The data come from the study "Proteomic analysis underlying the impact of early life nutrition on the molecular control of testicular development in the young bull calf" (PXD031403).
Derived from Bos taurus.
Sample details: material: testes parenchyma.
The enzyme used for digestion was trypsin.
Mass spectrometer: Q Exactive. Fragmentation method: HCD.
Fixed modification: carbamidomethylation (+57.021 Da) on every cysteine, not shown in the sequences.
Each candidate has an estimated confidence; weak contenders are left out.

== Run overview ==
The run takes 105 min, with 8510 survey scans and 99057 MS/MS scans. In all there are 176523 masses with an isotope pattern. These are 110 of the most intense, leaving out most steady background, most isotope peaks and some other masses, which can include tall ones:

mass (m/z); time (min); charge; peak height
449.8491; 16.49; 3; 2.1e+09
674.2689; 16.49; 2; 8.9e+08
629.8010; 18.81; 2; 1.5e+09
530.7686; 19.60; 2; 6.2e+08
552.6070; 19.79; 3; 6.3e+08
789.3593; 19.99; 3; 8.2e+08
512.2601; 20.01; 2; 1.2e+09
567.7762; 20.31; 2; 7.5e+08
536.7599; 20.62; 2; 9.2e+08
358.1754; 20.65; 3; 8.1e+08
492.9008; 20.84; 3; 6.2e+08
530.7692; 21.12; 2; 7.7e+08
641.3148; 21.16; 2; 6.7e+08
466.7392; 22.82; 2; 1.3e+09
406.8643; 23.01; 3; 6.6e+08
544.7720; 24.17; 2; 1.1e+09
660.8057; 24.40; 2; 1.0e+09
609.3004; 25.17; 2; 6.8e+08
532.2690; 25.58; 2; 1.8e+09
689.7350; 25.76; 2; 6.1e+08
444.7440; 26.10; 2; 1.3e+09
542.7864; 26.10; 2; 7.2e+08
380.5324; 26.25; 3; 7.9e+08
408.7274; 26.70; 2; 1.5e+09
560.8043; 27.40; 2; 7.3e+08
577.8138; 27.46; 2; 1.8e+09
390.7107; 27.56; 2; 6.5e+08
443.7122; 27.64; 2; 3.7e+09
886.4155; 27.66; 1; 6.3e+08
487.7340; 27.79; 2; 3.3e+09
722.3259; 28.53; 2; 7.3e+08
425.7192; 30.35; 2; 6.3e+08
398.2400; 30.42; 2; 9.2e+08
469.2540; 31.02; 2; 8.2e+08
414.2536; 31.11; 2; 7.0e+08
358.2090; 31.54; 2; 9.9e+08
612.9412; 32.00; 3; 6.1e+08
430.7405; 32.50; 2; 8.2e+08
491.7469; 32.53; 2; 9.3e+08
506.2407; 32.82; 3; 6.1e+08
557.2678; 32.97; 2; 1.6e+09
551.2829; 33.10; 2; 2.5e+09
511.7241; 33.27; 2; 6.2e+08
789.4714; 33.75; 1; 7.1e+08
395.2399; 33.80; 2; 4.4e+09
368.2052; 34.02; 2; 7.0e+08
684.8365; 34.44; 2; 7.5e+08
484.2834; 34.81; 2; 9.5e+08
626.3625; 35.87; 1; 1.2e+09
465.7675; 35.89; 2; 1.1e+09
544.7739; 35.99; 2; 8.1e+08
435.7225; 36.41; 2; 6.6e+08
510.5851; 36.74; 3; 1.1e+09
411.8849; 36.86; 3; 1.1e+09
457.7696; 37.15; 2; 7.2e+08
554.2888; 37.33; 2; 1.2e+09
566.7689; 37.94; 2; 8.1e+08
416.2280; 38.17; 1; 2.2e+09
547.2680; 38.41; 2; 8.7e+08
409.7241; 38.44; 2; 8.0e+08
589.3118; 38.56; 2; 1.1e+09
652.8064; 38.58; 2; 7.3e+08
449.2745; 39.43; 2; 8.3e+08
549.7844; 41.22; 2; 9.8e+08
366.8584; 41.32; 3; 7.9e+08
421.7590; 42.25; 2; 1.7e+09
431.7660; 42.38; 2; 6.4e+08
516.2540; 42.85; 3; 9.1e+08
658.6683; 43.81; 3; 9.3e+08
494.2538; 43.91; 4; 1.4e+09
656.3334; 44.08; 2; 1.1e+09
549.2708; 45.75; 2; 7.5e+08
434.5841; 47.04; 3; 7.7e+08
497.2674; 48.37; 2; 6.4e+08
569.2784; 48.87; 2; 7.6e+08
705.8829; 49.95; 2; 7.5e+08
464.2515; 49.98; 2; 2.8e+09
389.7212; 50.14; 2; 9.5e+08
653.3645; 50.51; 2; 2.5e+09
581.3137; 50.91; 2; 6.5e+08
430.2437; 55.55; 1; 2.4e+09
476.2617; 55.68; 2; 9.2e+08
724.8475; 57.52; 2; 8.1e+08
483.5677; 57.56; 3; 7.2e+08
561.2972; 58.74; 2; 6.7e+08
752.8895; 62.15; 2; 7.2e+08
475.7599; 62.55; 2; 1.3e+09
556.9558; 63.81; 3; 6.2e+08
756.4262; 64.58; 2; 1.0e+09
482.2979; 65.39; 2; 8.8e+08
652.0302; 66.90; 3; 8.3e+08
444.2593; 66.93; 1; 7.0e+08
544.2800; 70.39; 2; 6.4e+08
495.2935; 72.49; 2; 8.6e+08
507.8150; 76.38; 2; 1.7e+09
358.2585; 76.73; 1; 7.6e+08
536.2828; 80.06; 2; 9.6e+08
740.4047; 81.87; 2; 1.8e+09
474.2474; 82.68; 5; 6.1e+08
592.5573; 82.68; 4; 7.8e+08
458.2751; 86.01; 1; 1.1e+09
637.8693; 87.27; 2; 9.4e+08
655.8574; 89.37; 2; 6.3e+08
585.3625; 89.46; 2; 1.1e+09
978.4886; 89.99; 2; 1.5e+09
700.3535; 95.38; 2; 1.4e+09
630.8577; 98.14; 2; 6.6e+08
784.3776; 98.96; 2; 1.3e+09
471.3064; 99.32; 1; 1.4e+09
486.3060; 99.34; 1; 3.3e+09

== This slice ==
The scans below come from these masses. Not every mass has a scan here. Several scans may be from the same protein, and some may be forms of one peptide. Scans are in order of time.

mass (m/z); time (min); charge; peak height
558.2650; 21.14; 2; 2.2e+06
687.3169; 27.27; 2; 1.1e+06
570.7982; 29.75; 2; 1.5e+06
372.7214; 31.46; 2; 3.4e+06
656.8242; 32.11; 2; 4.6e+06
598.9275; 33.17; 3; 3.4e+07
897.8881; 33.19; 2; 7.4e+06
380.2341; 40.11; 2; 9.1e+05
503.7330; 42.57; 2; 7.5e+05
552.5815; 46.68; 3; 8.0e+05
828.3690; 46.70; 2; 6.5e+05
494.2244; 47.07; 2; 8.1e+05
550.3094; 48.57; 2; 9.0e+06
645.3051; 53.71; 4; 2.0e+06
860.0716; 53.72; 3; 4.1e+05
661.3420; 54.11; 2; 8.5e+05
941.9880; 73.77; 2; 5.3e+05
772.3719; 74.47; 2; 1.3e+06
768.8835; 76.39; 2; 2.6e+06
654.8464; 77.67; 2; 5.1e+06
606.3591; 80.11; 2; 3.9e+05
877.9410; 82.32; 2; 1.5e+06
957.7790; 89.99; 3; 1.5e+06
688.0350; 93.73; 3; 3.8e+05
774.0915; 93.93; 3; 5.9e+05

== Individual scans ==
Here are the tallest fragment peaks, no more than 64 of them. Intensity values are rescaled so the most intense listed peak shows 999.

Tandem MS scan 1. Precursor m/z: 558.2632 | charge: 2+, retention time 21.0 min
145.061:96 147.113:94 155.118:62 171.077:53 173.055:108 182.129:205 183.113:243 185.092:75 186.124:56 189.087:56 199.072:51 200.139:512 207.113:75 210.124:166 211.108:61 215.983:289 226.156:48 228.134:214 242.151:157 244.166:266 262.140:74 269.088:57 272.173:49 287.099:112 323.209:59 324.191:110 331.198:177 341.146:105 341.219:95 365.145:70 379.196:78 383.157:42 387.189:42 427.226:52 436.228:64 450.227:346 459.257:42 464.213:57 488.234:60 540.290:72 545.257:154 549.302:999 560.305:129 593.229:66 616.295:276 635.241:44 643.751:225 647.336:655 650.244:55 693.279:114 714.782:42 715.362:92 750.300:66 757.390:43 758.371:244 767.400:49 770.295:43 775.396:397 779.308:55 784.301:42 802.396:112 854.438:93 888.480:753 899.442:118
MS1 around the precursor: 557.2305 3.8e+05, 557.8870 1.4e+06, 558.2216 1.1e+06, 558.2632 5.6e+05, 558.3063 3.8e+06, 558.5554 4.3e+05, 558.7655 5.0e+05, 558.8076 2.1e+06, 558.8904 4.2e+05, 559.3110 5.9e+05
Possible identities:
1. ESPSVAGPEDK 99%
Protein: MAP7 domain containing 1 (MAP7D1, A0A3Q1LNR7)
Fragment ions:
* 147.113 = y1
* 189.087 = a2
* 199.072 = b2-H2O
* 262.140 = y2
* 383.157 = b4-H2O
* 450.227 = y9++
* 488.234 = y4
* 545.257 = y5
* 616.295 = y6
* 715.362 = y7
* 802.396 = y8
* 899.442 = y9

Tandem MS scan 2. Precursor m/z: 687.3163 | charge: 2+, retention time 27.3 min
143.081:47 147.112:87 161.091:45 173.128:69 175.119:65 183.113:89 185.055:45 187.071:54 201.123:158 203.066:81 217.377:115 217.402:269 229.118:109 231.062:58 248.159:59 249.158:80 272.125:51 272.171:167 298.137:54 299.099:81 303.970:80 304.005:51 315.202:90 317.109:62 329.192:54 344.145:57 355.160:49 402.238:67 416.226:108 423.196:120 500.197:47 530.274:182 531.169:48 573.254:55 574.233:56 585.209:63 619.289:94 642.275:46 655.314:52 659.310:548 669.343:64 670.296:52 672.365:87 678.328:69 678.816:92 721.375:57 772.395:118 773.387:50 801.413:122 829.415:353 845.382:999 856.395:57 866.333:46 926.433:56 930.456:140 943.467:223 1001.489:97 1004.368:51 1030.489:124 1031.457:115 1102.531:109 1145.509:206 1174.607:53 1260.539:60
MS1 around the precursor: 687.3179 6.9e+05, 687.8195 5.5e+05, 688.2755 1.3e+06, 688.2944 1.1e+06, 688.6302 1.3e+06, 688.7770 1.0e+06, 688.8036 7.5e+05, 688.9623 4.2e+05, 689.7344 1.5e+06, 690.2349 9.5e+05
Possible identities:
1. LDDSNGIENSGPR 99%
Protein: Embigin (EMB, A0AAA9SGX1)
Fragment ions:
* 175.119 = y1
* 201.123 = a2
* 229.118 = b2
* 272.171 = y2
* 299.099 = DSN-H2O internal
* 317.109 = DSN internal
* 329.192 = y3
* 344.145 = b3
* 416.226 = y4
* 530.274 = y5
* 573.254 = y11++
* 585.209 = b6-NH3
* 642.275 = y6-NH3
* 659.310 = y6
* 772.395 = y7
* 829.415 = y8
* 926.433 = y9-NH3
* 943.467 = y9
* 1030.489 = y10
* 1145.509 = y11
* 1260.539 = y12

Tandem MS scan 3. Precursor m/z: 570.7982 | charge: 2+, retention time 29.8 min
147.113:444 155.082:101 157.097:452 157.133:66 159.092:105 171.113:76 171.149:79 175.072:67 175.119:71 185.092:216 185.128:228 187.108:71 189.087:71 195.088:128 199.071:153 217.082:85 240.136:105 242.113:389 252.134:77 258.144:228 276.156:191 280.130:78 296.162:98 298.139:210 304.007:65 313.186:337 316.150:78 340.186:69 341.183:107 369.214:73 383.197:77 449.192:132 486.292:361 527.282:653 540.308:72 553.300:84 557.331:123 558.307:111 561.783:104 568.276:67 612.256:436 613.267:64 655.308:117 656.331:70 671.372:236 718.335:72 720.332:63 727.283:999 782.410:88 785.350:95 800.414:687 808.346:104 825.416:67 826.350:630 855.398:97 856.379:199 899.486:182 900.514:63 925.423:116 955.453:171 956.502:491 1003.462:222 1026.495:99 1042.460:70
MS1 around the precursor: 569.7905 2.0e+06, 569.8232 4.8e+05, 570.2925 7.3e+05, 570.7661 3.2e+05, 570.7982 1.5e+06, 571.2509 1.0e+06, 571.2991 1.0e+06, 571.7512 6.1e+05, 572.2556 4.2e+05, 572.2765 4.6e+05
Possible identities:
1. SPGVENAPIEK 99%
Protein: LIM domain and actin binding 1 (LIMA1, E1BDU8)
Fragment ions:
* 147.113 = y1
* 155.082 = PG internal
* 157.097 = a2
* 185.092 = b2
* 242.113 = b3
* 258.144 = y2-H2O
* 276.156 = y2
* 313.186 = a4
* 340.186 = PIE internal
* 341.183 = b4
* 486.292 = y4
* 527.282 = y10++
* 540.308 = y5-NH3
* 557.331 = y5
* 568.276 = PGVENA internal
* 655.308 = b7
* 671.372 = y6
* 782.410 = y7-H2O
* 800.414 = y7
* 899.486 = y8
* 956.502 = y9

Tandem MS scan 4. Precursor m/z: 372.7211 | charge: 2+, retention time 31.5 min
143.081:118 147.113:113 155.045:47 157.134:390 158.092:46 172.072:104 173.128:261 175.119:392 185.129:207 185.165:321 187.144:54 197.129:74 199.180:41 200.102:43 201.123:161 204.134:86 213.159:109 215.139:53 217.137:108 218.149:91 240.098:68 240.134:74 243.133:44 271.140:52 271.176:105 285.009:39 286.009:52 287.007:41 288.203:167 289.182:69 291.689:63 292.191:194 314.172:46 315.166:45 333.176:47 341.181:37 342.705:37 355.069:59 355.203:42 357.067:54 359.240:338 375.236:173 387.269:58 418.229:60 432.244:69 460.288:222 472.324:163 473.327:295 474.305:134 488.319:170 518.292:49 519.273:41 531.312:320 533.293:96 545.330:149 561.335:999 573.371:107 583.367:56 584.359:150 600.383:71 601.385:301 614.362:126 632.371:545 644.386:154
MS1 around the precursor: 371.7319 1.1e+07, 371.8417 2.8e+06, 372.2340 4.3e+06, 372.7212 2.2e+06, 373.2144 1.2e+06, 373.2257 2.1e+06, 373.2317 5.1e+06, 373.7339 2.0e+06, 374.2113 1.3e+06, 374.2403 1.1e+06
Possible identities:
1. GNLTALR 99%
Protein: LIM domain and actin binding 1 (LIMA1, E1BDU8)
Fragment ions:
* 155.045 = b2-NH3
* 158.092 = y1-NH3
* 172.072 = b2
* 175.119 = y1
* 271.176 = y2-NH3
* 288.203 = y2
* 359.240 = y3
* 460.288 = y4
* 573.371 = y5

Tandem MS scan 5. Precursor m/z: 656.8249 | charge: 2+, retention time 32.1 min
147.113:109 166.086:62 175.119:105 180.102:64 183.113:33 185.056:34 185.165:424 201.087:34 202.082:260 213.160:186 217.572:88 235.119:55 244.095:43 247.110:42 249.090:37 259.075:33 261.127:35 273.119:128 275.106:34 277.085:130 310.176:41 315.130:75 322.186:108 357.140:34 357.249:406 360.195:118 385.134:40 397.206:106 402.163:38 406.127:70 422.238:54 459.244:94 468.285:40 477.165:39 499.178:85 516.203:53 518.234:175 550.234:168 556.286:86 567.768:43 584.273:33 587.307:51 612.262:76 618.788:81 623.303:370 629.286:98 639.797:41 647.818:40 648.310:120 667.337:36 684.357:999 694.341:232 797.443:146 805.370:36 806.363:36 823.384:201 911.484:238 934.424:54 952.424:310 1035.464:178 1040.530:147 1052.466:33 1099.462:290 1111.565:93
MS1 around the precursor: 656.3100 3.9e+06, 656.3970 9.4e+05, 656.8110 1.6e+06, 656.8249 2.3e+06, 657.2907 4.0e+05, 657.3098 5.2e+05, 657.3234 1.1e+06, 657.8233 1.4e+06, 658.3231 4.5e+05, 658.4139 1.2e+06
Possible identities:
1. SNAENLPQHFR 99%
Protein: LIM domain and actin binding 1 (LIMA1, E1BDU8)
Fragment ions:
* 175.119 = y1
* 185.056 = b2-NH3
* 202.082 = b2
* 273.119 = b3
* 315.130 = NAE internal
* 322.186 = y2
* 385.134 = b4-NH3
* 402.163 = b4
* 459.244 = y3
* 499.178 = b5-NH3
* 516.203 = b5
* 556.286 = y9++
* 587.307 = y4
* 612.262 = b6-NH3
* 629.286 = b6
* 647.818 = precursor-H2O++
* 648.310 = precursor-NH3++
* 667.337 = y5-NH3
* 684.357 = y5
* 797.443 = y6
* 911.484 = y7
* 1040.530 = y8
* 1111.565 = y9

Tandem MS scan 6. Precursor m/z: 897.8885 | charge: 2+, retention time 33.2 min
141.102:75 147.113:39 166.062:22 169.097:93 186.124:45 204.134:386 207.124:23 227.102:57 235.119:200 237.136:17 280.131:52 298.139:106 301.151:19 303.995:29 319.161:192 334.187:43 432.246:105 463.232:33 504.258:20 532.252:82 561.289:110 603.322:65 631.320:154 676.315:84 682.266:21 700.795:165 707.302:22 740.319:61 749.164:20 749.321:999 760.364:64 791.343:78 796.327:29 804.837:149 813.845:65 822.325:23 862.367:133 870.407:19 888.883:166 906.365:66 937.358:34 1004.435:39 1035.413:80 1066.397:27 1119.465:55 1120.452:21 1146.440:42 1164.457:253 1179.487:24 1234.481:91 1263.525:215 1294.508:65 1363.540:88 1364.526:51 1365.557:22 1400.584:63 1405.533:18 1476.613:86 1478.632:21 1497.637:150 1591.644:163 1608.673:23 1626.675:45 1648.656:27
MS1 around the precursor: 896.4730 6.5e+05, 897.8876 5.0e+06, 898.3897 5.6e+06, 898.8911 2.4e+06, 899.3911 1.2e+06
Possible identities:
1. APEPHVEEDDDELDGK 99%
Protein: Rho GDP-dissociation inhibitor 2 (ARHGDIB, Q9TU03)
Fragment ions:
* 141.102 = a2
* 147.113 = y1
* 169.097 = b2
* 186.124 = y2-H2O
* 204.134 = y2
* 207.124 = PH-CO internal
* 227.102 = PE internal
* 235.119 = PH internal
* 237.136 = HV internal
* 280.131 = b3-H2O
* 298.139 = b3
* 301.151 = y3-H2O
* 319.161 = y3
* 334.187 = PHV internal
* 432.246 = y4
* 463.232 = EPHV internal
* 504.258 = a5
* 532.252 = b5
* 561.289 = y5
* 603.322 = a6
* 631.320 = b6
* 676.315 = y6
* 682.266 = b12++
* 700.795 = y12++
* 707.302 = PHVEED internal
* 740.319 = y13-H2O++
* 749.321 = y13++
* 760.364 = b7
* 791.343 = y7
* 796.327 = b14++
* 804.837 = y14-H2O++
* 813.845 = y14++
* 862.367 = y15++
* 888.883 = precursor-H2O++
* 906.365 = y8
* 1004.435 = b9
* 1035.413 = y9
* 1119.465 = b10
* 1146.440 = y10-H2O
* 1164.457 = y10
* 1234.481 = b11
* 1263.525 = y11
* 1363.540 = b12
* 1400.584 = y12
* 1476.613 = b13
* 1497.637 = y13
* 1591.644 = b14
* 1608.673 = y14-H2O
* 1626.675 = y14
* 1648.656 = b15

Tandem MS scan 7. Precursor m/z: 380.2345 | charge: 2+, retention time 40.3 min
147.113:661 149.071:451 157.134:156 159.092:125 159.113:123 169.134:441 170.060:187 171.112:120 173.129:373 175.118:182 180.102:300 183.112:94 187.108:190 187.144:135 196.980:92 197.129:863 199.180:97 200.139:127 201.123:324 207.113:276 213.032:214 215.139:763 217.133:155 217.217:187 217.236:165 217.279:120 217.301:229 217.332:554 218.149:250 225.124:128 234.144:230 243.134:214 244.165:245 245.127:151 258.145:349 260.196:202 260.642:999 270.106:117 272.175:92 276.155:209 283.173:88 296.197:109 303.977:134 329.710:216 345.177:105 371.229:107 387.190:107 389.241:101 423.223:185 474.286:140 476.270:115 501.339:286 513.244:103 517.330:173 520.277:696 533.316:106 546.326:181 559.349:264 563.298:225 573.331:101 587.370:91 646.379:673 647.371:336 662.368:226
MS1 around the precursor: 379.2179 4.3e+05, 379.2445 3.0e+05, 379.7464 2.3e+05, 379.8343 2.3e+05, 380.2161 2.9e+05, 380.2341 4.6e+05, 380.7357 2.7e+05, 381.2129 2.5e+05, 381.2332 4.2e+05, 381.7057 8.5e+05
Possible identities:
1. LSGLLEK 95%
Protein: Vacuolar protein sorting-associated protein 72 homolog (VPS72, Q5E9F6)
Fragment ions:
* 147.113 = y1
* 173.129 = a2
* 183.112 = b2-H2O
* 201.123 = b2
* 258.145 = b3
* 276.155 = y2
* 371.229 = b4
* 389.241 = y3
* 559.349 = y5
* 646.379 = y6

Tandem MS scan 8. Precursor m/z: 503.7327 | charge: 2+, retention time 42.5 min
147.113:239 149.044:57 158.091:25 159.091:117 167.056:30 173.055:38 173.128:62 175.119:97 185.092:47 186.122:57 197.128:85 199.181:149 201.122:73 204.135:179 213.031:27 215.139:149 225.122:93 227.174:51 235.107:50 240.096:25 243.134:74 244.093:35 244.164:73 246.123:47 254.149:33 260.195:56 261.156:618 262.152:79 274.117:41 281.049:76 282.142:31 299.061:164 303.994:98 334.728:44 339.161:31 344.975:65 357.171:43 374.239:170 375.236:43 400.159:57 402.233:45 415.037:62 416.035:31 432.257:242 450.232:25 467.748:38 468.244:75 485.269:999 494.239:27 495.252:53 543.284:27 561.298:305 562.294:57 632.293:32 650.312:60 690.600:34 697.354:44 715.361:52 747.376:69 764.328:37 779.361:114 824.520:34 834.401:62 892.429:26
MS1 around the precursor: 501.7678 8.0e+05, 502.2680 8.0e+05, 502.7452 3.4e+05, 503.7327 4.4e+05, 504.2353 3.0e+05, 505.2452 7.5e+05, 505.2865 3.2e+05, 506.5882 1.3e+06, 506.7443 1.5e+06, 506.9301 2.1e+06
Possible identities:
1. GDSWEGLSR 99%
Protein: Translation initiation factor eIF2B subunit gamma (EIF2B3, A5PJI7)
Fragment ions:
* 158.091 = y1-NH3
* 159.091 = immonium W
* 173.055 = b2
* 175.119 = y1
* 262.152 = y2
* 375.236 = y3
* 432.257 = y4
* 543.284 = y5-H2O
* 561.298 = y5
* 747.376 = y6
* 834.401 = y7

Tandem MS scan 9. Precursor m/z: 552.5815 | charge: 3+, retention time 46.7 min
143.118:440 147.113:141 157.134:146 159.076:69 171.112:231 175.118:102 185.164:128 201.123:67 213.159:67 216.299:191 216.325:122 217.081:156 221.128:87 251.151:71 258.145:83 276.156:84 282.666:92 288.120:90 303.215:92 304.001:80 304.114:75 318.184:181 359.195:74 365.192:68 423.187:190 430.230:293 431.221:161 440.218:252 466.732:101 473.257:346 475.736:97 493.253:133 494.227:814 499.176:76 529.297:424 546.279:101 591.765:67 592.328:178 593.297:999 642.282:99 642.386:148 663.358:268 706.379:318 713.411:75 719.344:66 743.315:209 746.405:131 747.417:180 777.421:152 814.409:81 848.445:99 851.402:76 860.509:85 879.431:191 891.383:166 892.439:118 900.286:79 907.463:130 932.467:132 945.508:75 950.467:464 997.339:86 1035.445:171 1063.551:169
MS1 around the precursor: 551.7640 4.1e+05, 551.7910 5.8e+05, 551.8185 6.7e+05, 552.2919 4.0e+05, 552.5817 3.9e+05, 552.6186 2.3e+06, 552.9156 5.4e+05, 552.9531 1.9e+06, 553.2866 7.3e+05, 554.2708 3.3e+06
Possible identities:
1. AVSDTFGSGDWDDRK 99%
Protein: PP1201 protein (TMBIM1, Q6QRN7)
Fragment ions:
* 143.118 = a2
* 147.113 = y1
* 171.112 = b2
* 258.145 = b3
* 303.215 = y2
* 591.765 = y10++
* 642.282 = y11++
* 719.344 = y5
* 743.315 = y13++
* 891.383 = y7
* 1035.445 = y9
Probably co-isolated: GLGHQVATDALVAM(+15.99)EK, 3+, precursor 552.62. Ions: y2 276.156, b4 365.192, y3 423.187, b5 493.253, y4 494.227, y5 593.297, b7 663.358, y6 706.379, y7 777.421, b9 879.431, y8 892.439, b10 950.467, b11 1063.551

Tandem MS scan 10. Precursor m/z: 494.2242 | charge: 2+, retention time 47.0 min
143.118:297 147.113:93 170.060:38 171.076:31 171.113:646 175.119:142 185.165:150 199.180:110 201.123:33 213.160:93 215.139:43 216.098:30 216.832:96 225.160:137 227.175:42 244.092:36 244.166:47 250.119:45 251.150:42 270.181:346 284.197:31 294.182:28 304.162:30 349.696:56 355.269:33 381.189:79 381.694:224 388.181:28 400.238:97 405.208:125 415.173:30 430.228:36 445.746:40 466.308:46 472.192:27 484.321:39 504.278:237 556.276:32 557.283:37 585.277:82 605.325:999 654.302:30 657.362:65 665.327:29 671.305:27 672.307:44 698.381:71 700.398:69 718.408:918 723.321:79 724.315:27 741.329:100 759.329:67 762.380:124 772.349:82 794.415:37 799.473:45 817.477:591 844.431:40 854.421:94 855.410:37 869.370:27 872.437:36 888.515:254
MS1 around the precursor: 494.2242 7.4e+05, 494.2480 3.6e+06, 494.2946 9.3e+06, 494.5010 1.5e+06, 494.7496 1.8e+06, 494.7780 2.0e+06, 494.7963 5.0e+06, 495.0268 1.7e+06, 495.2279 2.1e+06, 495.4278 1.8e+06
Possible identities:
1. TNTDDFFK 90%
Protein: E3 ubiquitin-protein ligase MYCBP2 (MYCBP2, A0AAA9SEE8)
Fragment ions:
* 147.113 = y1
* 216.098 = b2
* 294.182 = y2
* 556.276 = y4
* 671.305 = y5
* 772.349 = y6
* 869.370 = y7-NH3
Probably co-isolated: VAVLTVTER, 2+, precursor 494.30. Ions: b2 171.113, y1 175.119, b3 270.181, y2 304.162, y3 405.208, y4 504.278, y5 605.325, y6 718.408, y7 817.477, y8 888.515

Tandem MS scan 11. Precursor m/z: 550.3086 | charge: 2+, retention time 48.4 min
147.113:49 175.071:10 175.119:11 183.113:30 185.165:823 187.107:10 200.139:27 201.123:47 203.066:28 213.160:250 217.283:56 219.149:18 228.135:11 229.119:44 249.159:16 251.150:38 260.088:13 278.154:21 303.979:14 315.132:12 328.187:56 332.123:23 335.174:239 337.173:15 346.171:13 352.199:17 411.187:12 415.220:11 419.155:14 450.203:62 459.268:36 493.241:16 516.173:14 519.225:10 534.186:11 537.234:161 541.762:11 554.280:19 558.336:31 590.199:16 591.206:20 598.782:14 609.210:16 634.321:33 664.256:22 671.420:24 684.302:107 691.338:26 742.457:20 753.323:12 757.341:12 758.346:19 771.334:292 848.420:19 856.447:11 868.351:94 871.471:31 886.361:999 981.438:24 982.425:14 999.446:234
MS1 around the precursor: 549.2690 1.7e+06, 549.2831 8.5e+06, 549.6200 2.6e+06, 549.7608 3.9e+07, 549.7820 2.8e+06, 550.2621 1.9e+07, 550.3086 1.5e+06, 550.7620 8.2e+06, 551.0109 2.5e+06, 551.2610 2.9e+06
Possible identities:
1. EVEALVGQVR 90%
Protein: Galectin-3-binding protein (LGALS3BP, A7E3W2)
Fragment ions:
* 175.119 = y1
* 201.123 = a2
* 229.119 = b2
* 411.187 = b4-H2O
* 459.268 = y4
* 558.336 = y5
* 671.420 = y6
* 742.457 = y7

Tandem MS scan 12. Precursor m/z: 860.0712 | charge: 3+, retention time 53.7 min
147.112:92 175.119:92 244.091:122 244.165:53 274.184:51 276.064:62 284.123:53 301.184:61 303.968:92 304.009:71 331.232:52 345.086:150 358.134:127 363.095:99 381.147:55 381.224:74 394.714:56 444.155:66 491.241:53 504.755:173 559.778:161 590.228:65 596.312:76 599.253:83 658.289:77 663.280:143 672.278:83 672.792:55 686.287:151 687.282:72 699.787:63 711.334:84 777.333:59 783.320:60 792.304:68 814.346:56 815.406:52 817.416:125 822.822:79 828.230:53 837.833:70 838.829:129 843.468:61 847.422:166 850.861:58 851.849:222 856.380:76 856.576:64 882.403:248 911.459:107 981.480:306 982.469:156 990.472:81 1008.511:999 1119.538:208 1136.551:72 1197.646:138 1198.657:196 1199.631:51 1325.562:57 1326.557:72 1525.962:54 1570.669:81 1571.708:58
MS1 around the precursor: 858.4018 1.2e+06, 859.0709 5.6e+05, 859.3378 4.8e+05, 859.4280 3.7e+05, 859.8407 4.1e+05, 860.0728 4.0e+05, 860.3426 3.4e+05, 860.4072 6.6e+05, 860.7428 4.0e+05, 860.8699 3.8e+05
Possible identities:
1. NEHFASPVVCDSVQPSLDQSPHK 99%
Protein: RAB11-binding protein RELCH (RELCH, A0A3Q1M766)
Fragment ions:
* 147.112 = y1
* 244.091 = b2
* 276.064 = CD internal
* 345.086 = CDS-H2O internal
* 363.095 = CDS internal
* 381.147 = b3
* 381.224 = y3
* 491.241 = b9++
* 504.755 = y9++
* 559.778 = y10-H2O++
* 596.312 = y5
* 599.253 = b5
* 658.289 = a6
* 663.280 = b12-H2O++
* 672.278 = b12++
* 686.287 = b6
* 711.334 = y6
* 777.333 = b14-NH3++
* 882.403 = b8
* 911.459 = y8
* 981.480 = b9
* 990.472 = y18++
* 1008.511 = y9
* 1119.538 = y10-NH3
* 1136.551 = y10
* 1325.562 = b12-H2O
* 1326.557 = b12-NH3
* 1570.669 = b14

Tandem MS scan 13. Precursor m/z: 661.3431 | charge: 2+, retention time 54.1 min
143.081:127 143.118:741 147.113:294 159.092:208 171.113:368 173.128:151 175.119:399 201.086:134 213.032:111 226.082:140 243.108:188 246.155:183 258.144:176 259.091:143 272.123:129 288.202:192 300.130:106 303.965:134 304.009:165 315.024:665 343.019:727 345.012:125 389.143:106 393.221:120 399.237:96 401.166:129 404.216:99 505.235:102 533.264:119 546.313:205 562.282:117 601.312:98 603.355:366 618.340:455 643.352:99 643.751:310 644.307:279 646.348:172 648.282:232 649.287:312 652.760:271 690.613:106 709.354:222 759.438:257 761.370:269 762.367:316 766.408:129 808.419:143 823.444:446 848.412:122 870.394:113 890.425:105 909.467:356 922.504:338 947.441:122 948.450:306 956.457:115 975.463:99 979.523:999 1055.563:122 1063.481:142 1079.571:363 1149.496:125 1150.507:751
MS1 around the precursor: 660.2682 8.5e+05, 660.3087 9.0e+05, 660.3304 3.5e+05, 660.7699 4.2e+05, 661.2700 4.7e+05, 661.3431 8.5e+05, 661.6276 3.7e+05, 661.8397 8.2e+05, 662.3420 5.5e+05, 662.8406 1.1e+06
Possible identities:
1. NQGLTVFETGQK 90%
Protein: Pre-mRNA-processing factor 17 (CDC40, F1MBS9)
Fragment ions:
* 147.113 = y1
* 226.082 = b2-NH3
* 243.108 = b2
* 258.144 = y2-NH3
* 300.130 = b3
* 562.282 = y5
* 709.354 = y6
* 808.419 = y7
* 909.467 = y8
* 1079.571 = y10

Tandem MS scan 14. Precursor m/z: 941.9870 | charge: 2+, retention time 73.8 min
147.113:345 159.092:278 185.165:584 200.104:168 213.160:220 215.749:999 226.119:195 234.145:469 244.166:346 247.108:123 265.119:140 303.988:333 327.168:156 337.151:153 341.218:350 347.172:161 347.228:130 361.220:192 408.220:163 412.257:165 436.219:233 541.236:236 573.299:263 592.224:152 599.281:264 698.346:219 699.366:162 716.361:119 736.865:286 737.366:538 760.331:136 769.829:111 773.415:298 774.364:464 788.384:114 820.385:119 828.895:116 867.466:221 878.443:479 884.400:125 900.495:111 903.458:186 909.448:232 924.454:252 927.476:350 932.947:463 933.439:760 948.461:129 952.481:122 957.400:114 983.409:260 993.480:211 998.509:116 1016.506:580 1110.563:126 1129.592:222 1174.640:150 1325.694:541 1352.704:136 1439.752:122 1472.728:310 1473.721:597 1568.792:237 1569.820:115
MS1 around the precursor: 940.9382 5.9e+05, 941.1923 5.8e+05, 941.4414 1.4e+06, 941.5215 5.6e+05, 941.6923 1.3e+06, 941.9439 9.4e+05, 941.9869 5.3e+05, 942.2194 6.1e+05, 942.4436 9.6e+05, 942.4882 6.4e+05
Possible identities:
1. KWENPVLGADSLPDSVR 99%
Protein: LIM domain and actin binding 1 (LIMA1, E1BDU8)
Fragment ions:
* 159.092 = immonium W
* 341.218 = VLGA internal
* 361.220 = y3
* 436.219 = y8-NH3++
* 541.236 = b4-NH3
* 573.299 = y5
* 737.366 = b6-NH3
* 773.415 = y7
* 867.466 = b7
* 998.509 = y10-H2O
* 1016.506 = y10
* 1110.563 = b10
* 1129.592 = y11
* 1325.694 = y13
* 1439.752 = y14
* 1568.792 = y15

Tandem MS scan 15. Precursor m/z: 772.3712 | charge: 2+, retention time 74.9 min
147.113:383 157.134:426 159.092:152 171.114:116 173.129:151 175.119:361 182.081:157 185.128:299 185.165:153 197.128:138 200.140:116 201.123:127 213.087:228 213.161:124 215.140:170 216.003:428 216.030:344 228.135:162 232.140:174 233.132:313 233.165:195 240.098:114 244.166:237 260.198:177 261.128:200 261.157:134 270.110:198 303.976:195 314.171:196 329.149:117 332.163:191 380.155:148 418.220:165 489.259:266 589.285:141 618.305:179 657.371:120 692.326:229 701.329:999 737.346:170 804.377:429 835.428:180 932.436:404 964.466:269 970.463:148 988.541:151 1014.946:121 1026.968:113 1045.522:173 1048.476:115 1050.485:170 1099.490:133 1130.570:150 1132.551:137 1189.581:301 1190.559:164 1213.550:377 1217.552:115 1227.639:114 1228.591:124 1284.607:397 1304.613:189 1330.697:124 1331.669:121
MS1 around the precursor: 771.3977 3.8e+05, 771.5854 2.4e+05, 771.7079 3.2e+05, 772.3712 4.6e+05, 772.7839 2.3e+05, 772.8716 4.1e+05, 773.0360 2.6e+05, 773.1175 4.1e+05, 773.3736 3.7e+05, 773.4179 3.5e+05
Possible identities:
1. AAPDGSLQWEAWGR 99%
Protein: RUS family member 1 (RUSF1, G3N1G1)
Fragment ions:
* 159.092 = immonium W
* 175.119 = y1
* 232.140 = y2
* 270.110 = PDG internal
* 418.220 = y3
* 489.259 = y4
* 618.305 = y5
* 692.326 = y12-H2O++
* 701.329 = y12++
* 804.377 = y6
* 932.436 = y7
* 1045.522 = y8
* 1132.551 = y9
* 1189.581 = y10
* 1304.613 = y11

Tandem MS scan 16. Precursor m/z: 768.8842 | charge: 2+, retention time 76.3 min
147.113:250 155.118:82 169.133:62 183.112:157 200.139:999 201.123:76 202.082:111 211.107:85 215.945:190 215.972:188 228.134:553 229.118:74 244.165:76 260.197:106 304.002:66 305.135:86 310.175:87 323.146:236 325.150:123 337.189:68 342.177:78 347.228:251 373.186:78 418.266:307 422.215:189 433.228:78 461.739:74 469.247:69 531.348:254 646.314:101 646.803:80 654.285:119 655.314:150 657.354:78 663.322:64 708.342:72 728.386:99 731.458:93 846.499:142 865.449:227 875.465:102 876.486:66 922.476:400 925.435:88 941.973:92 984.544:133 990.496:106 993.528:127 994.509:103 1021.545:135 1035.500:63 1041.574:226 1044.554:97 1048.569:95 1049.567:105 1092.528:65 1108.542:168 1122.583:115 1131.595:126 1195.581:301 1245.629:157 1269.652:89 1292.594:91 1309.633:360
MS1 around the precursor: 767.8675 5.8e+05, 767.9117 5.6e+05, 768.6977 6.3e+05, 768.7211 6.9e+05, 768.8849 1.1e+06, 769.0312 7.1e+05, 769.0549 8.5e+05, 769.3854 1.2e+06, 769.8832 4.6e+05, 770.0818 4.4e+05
Possible identities:
1. NLNSDM(+15.99)DSILASLK 99%
Protein: Trifunctional enzyme subunit alpha, mitochondrial (HADHA, Q3SZ00)
Fragment ions:
* 147.113 = y1
* 183.112 = SI-H2O internal
* 200.139 = a2
* 201.123 = SI internal
* 202.082 = NS internal
* 211.107 = b2-NH3
* 228.134 = b2
* 260.197 = y2
* 325.150 = b3-NH3
* 342.177 = b3
* 347.228 = y3
* 418.266 = y4
* 531.348 = y5
* 646.314 = y12-H2O++
* 646.803 = y12-NH3++
* 655.314 = y12++
* 731.458 = y7
* 846.499 = y8
* 993.528 = y9
* 1044.554 = y10-CH4SO
* 1108.542 = y10
* 1131.595 = y11-CH4SO
* 1195.581 = y11
* 1245.629 = y12-CH4SO
* 1292.594 = y12-NH3
* 1309.633 = y12
Probably co-isolated: GQHVPGSPFQFTVGPLGEGGAHK, 3+, precursor 768.72. Ions: b3 323.146, b4 422.215, b7 663.322, y9 865.449, y10 922.476, y11 1021.545, b10 1035.500, y12 1122.583, y13 1269.652

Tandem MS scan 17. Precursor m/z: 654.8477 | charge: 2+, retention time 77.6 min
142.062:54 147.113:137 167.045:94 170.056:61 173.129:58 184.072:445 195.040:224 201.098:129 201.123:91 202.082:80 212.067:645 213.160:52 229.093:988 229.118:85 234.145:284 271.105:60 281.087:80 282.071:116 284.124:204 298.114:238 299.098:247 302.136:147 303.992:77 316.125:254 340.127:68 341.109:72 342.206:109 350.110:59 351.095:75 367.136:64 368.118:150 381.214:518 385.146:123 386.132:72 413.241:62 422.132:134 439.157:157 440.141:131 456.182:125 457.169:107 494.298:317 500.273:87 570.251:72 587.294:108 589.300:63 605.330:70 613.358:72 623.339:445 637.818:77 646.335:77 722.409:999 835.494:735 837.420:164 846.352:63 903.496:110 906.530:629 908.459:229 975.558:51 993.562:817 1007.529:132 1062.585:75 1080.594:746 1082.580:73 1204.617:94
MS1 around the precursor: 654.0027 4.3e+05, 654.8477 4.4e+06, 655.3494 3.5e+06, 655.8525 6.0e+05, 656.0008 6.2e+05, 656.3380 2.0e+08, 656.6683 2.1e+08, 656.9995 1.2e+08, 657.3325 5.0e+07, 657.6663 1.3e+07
Possible identities:
1. NNSSAIVEIFSK 90%
Protein: LIM domain and actin binding 1 (LIMA1, E1BDU8)
Fragment ions:
* 147.113 = y1
* 184.072 = NS-H2O internal
* 201.098 = a2
* 201.123 = VE-CO internal
* 202.082 = NS internal
* 212.067 = b2-NH3
* 213.160 = IV internal
* 229.093 = b2
* 229.118 = VE internal
* 234.145 = y2
* 298.114 = b3-H2O
* 299.098 = b3-NH3
* 316.125 = b3
* 381.214 = y3
* 385.146 = b4-H2O
* 386.132 = b4-NH3
* 413.241 = AIVE internal
* 456.182 = b5-H2O
* 457.169 = b5-NH3
* 494.298 = y4
* 570.251 = b6-NH3
* 605.330 = y5-H2O
* 623.339 = y5
* 646.335 = precursor-NH3++
* 722.409 = y6
* 835.494 = y7
* 906.530 = y8
* 975.558 = y9-H2O
* 993.562 = y9
* 1062.585 = y10-H2O
* 1080.594 = y10

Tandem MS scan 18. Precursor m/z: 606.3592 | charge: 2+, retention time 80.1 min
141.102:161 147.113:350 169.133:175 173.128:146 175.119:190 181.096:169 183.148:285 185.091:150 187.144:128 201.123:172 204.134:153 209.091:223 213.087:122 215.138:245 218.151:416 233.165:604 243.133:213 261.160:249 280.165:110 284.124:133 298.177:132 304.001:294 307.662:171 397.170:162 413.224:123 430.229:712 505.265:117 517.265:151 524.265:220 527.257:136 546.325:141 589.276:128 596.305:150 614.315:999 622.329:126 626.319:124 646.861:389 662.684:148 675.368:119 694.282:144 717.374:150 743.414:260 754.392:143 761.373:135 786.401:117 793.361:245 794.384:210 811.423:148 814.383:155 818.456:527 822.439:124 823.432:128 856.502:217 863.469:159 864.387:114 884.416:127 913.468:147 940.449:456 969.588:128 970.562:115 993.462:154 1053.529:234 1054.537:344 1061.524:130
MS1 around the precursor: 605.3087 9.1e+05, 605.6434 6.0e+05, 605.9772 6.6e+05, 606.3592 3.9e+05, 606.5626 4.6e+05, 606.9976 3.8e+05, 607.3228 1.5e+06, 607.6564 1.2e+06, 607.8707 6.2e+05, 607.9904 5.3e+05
Possible identities: unknown
A peptide near this m/z would explain some peaks: FLLDHQGELFPSPDAK, 3+, precursor 605.31. Ions: y1 147.113, y2 218.151, b2 261.160, y4 430.229, y5 517.265, y6 614.315, b6 754.392, b8 940.449, b9 1053.529

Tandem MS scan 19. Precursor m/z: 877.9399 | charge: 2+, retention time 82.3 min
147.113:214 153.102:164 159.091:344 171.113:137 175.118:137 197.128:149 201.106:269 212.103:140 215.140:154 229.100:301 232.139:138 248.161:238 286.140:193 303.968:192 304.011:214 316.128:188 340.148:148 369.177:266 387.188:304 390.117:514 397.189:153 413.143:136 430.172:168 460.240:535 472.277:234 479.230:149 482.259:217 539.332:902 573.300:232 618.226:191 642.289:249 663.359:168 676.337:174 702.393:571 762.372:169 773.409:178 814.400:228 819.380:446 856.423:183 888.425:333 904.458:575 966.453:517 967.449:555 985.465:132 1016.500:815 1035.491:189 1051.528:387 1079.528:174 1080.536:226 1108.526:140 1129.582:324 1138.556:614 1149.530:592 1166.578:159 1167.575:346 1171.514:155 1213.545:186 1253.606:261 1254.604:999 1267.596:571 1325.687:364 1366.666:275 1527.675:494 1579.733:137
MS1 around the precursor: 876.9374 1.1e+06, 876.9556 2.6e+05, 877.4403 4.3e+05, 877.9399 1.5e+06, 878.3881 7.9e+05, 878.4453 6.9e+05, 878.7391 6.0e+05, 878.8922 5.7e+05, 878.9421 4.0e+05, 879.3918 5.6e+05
Compared with scan 14, this peptide measures about 128.09 Da lighter. Shared peaks include scan 14's y5, y7, y10, y11 and y13.
Possible identities:
1. WENPVLGADSLPDSVR 99%
Protein: LIM domain and actin binding 1 (LIMA1, E1BDU8)
Fragment ions:
* 159.091 = immonium W
* 175.118 = y1
* 316.128 = b2
* 413.143 = b3-NH3
* 430.172 = b3
* 573.300 = y5
* 663.359 = y13++
* 773.409 = y7
* 888.425 = y8
* 1016.500 = y10
* 1129.582 = y11
* 1325.687 = y13

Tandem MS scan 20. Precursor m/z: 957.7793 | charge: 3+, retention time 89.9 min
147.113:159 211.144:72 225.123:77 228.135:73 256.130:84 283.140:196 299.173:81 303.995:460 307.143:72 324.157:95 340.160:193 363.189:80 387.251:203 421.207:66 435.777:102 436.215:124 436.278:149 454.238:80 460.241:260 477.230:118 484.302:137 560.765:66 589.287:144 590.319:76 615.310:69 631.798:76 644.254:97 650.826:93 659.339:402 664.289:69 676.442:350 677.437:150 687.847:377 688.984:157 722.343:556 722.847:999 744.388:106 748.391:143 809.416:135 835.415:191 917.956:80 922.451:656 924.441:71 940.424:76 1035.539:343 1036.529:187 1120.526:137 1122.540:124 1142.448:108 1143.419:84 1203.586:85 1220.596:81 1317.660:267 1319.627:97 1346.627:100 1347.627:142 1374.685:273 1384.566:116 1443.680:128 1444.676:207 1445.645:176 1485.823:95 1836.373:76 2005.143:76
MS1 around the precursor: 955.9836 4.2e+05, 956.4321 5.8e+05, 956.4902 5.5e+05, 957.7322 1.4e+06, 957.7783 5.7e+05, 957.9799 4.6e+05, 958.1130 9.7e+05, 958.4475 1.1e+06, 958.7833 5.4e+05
Possible identities:
1. MSENSYSLDDLEIGPGQLSSSALNSEK 99%
Protein: LIM domain and actin binding 1 (LIMA1, E1BDU8)
Fragment ions:
* 147.113 = y1
* 283.140 = PGQ internal
* 299.173 = GQL internal
* 340.160 = GPGQ internal
* 363.189 = y3
* 477.230 = y4
* 590.319 = y5
* 650.826 = y13-NH3++
* 659.339 = y13++
* 687.847 = y14++
* 744.388 = y15++
* 748.391 = y7
* 835.415 = y8
* 922.451 = y9
* 1035.539 = y10
* 1142.448 = b10
* 1203.586 = y12-NH3
* 1220.596 = y12
* 1317.660 = y13
* 1374.685 = y14
* 1384.566 = b12

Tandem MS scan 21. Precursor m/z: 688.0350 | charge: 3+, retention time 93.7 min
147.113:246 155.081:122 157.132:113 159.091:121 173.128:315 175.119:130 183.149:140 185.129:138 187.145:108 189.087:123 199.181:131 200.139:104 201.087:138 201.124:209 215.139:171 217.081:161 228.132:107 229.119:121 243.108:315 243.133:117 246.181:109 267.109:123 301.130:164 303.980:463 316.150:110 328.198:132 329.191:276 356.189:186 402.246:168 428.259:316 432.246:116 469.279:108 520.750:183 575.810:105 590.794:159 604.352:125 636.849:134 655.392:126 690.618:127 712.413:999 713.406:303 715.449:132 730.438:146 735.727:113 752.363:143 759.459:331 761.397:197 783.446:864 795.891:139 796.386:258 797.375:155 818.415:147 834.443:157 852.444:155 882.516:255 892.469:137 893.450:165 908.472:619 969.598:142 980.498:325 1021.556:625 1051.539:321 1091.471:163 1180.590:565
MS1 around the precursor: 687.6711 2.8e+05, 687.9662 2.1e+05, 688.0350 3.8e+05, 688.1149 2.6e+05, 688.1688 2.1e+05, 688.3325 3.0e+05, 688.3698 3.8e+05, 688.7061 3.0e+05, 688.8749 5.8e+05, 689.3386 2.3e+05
Possible identities:
1. DTVITHELAAEVAGNLVGPR 99%
Protein: Steroidogenic acute regulatory protein, mitochondrial (STAR, Q28918)
Fragment ions:
* 175.119 = y1
* 189.087 = a2
* 217.081 = b2
* 228.132 = VAG internal
* 243.108 = AGN internal
* 316.150 = b3
* 328.198 = y6++
* 329.191 = y3
* 428.259 = y4
* 590.794 = b11++
* 655.392 = y6
* 712.413 = y7
* 752.363 = b15-H2O++
* 783.446 = y8
* 796.386 = b7
* 882.516 = y9
* 980.498 = b9
* 1051.539 = b10
* 1180.590 = b11

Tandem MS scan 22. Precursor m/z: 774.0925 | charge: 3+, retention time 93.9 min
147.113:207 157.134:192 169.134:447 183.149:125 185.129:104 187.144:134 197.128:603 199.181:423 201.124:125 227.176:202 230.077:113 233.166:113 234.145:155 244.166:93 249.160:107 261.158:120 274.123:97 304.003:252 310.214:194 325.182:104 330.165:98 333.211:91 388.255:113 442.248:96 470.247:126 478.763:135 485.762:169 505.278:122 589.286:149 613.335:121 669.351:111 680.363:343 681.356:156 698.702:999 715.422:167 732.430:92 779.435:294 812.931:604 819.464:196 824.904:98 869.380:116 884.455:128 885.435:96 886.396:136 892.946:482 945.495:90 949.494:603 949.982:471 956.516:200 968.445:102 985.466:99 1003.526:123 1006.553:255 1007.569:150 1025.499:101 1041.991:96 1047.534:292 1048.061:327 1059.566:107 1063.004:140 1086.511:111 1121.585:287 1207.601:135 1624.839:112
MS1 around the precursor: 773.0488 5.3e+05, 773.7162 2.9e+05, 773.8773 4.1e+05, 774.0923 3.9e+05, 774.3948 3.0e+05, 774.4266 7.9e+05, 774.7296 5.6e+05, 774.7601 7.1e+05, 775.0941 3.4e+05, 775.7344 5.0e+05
Possible identities:
1. LLPVICPEESLIHSSAQIVSK 99%
Protein: Translation initiation factor eIF2B subunit gamma (EIF2B3, A5PJI7)
Fragment ions:
* 147.113 = y1
* 199.181 = a2
* 227.176 = b2
* 234.145 = y2
* 310.214 = LPV internal
* 330.165 = ESL internal
* 333.211 = y3
* 470.247 = y9-NH3++
* 478.763 = y9++
* 698.702 = y19+++
* 732.430 = y7
* 812.931 = y15++
* 819.464 = y8
* 892.946 = y16++
* 949.494 = y17++
* 956.516 = y9
* 1047.534 = y19++
* 1624.839 = y15

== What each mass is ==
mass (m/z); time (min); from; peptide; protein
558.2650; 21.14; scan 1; ESPSVAGPEDK; MAP7D1
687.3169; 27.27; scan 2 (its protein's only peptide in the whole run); LDDSNGIENSGPR; EMB (rests on one peptide)
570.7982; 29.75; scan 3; SPGVENAPIEK; LIMA1
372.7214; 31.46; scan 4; GNLTALR; LIMA1
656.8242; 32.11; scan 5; SNAENLPQHFR; LIMA1
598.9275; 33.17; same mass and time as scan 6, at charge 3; APEPHVEEDDDELDGK; ARHGDIB
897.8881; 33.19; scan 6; APEPHVEEDDDELDGK; ARHGDIB
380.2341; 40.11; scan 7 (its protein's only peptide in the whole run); LSGLLEK; VPS72 (rests on one peptide)
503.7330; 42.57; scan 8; GDSWEGLSR; EIF2B3
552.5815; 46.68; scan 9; AVSDTFGSGDWDDRK; TMBIM1
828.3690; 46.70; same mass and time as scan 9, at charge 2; AVSDTFGSGDWDDRK; TMBIM1
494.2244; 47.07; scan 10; TNTDDFFK; MYCBP2
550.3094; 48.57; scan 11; EVEALVGQVR; LGALS3BP
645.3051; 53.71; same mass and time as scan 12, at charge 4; NEHFASPVVCDSVQPSLDQSPHK; RELCH
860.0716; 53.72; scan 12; NEHFASPVVCDSVQPSLDQSPHK; RELCH
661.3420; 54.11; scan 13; NQGLTVFETGQK; CDC40
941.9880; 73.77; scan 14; KWENPVLGADSLPDSVR; LIMA1
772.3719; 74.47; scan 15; AAPDGSLQWEAWGR; RUSF1
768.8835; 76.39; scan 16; NLNSDM(+15.99)DSILASLK; HADHA
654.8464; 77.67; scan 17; NNSSAIVEIFSK; LIMA1
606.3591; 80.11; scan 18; no label; -
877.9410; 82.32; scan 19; WENPVLGADSLPDSVR; LIMA1
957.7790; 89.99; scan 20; MSENSYSLDDLEIGPGQLSSSALNSEK; LIMA1
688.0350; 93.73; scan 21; DTVITHELAAEVAGNLVGPR; STAR
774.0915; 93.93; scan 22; LLPVICPEESLIHSSAQIVSK; EIF2B3

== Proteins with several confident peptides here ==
- Scans 3, 4, 5, 14, 17, 19 and 20: 7 peptides of LIM domain and actin binding 1 (LIMA1, E1BDU8). These scans cover residues 29-40, 55-65, 67-73, 75-91, 224-250 and 491-501 of its 761 residues.
- Scans 8 and 22: 2 peptides of Translation initiation factor eIF2B subunit gamma (EIF2B3, A5PJI7). These scans cover residues 288-296 and 330-350 of its 452 residues.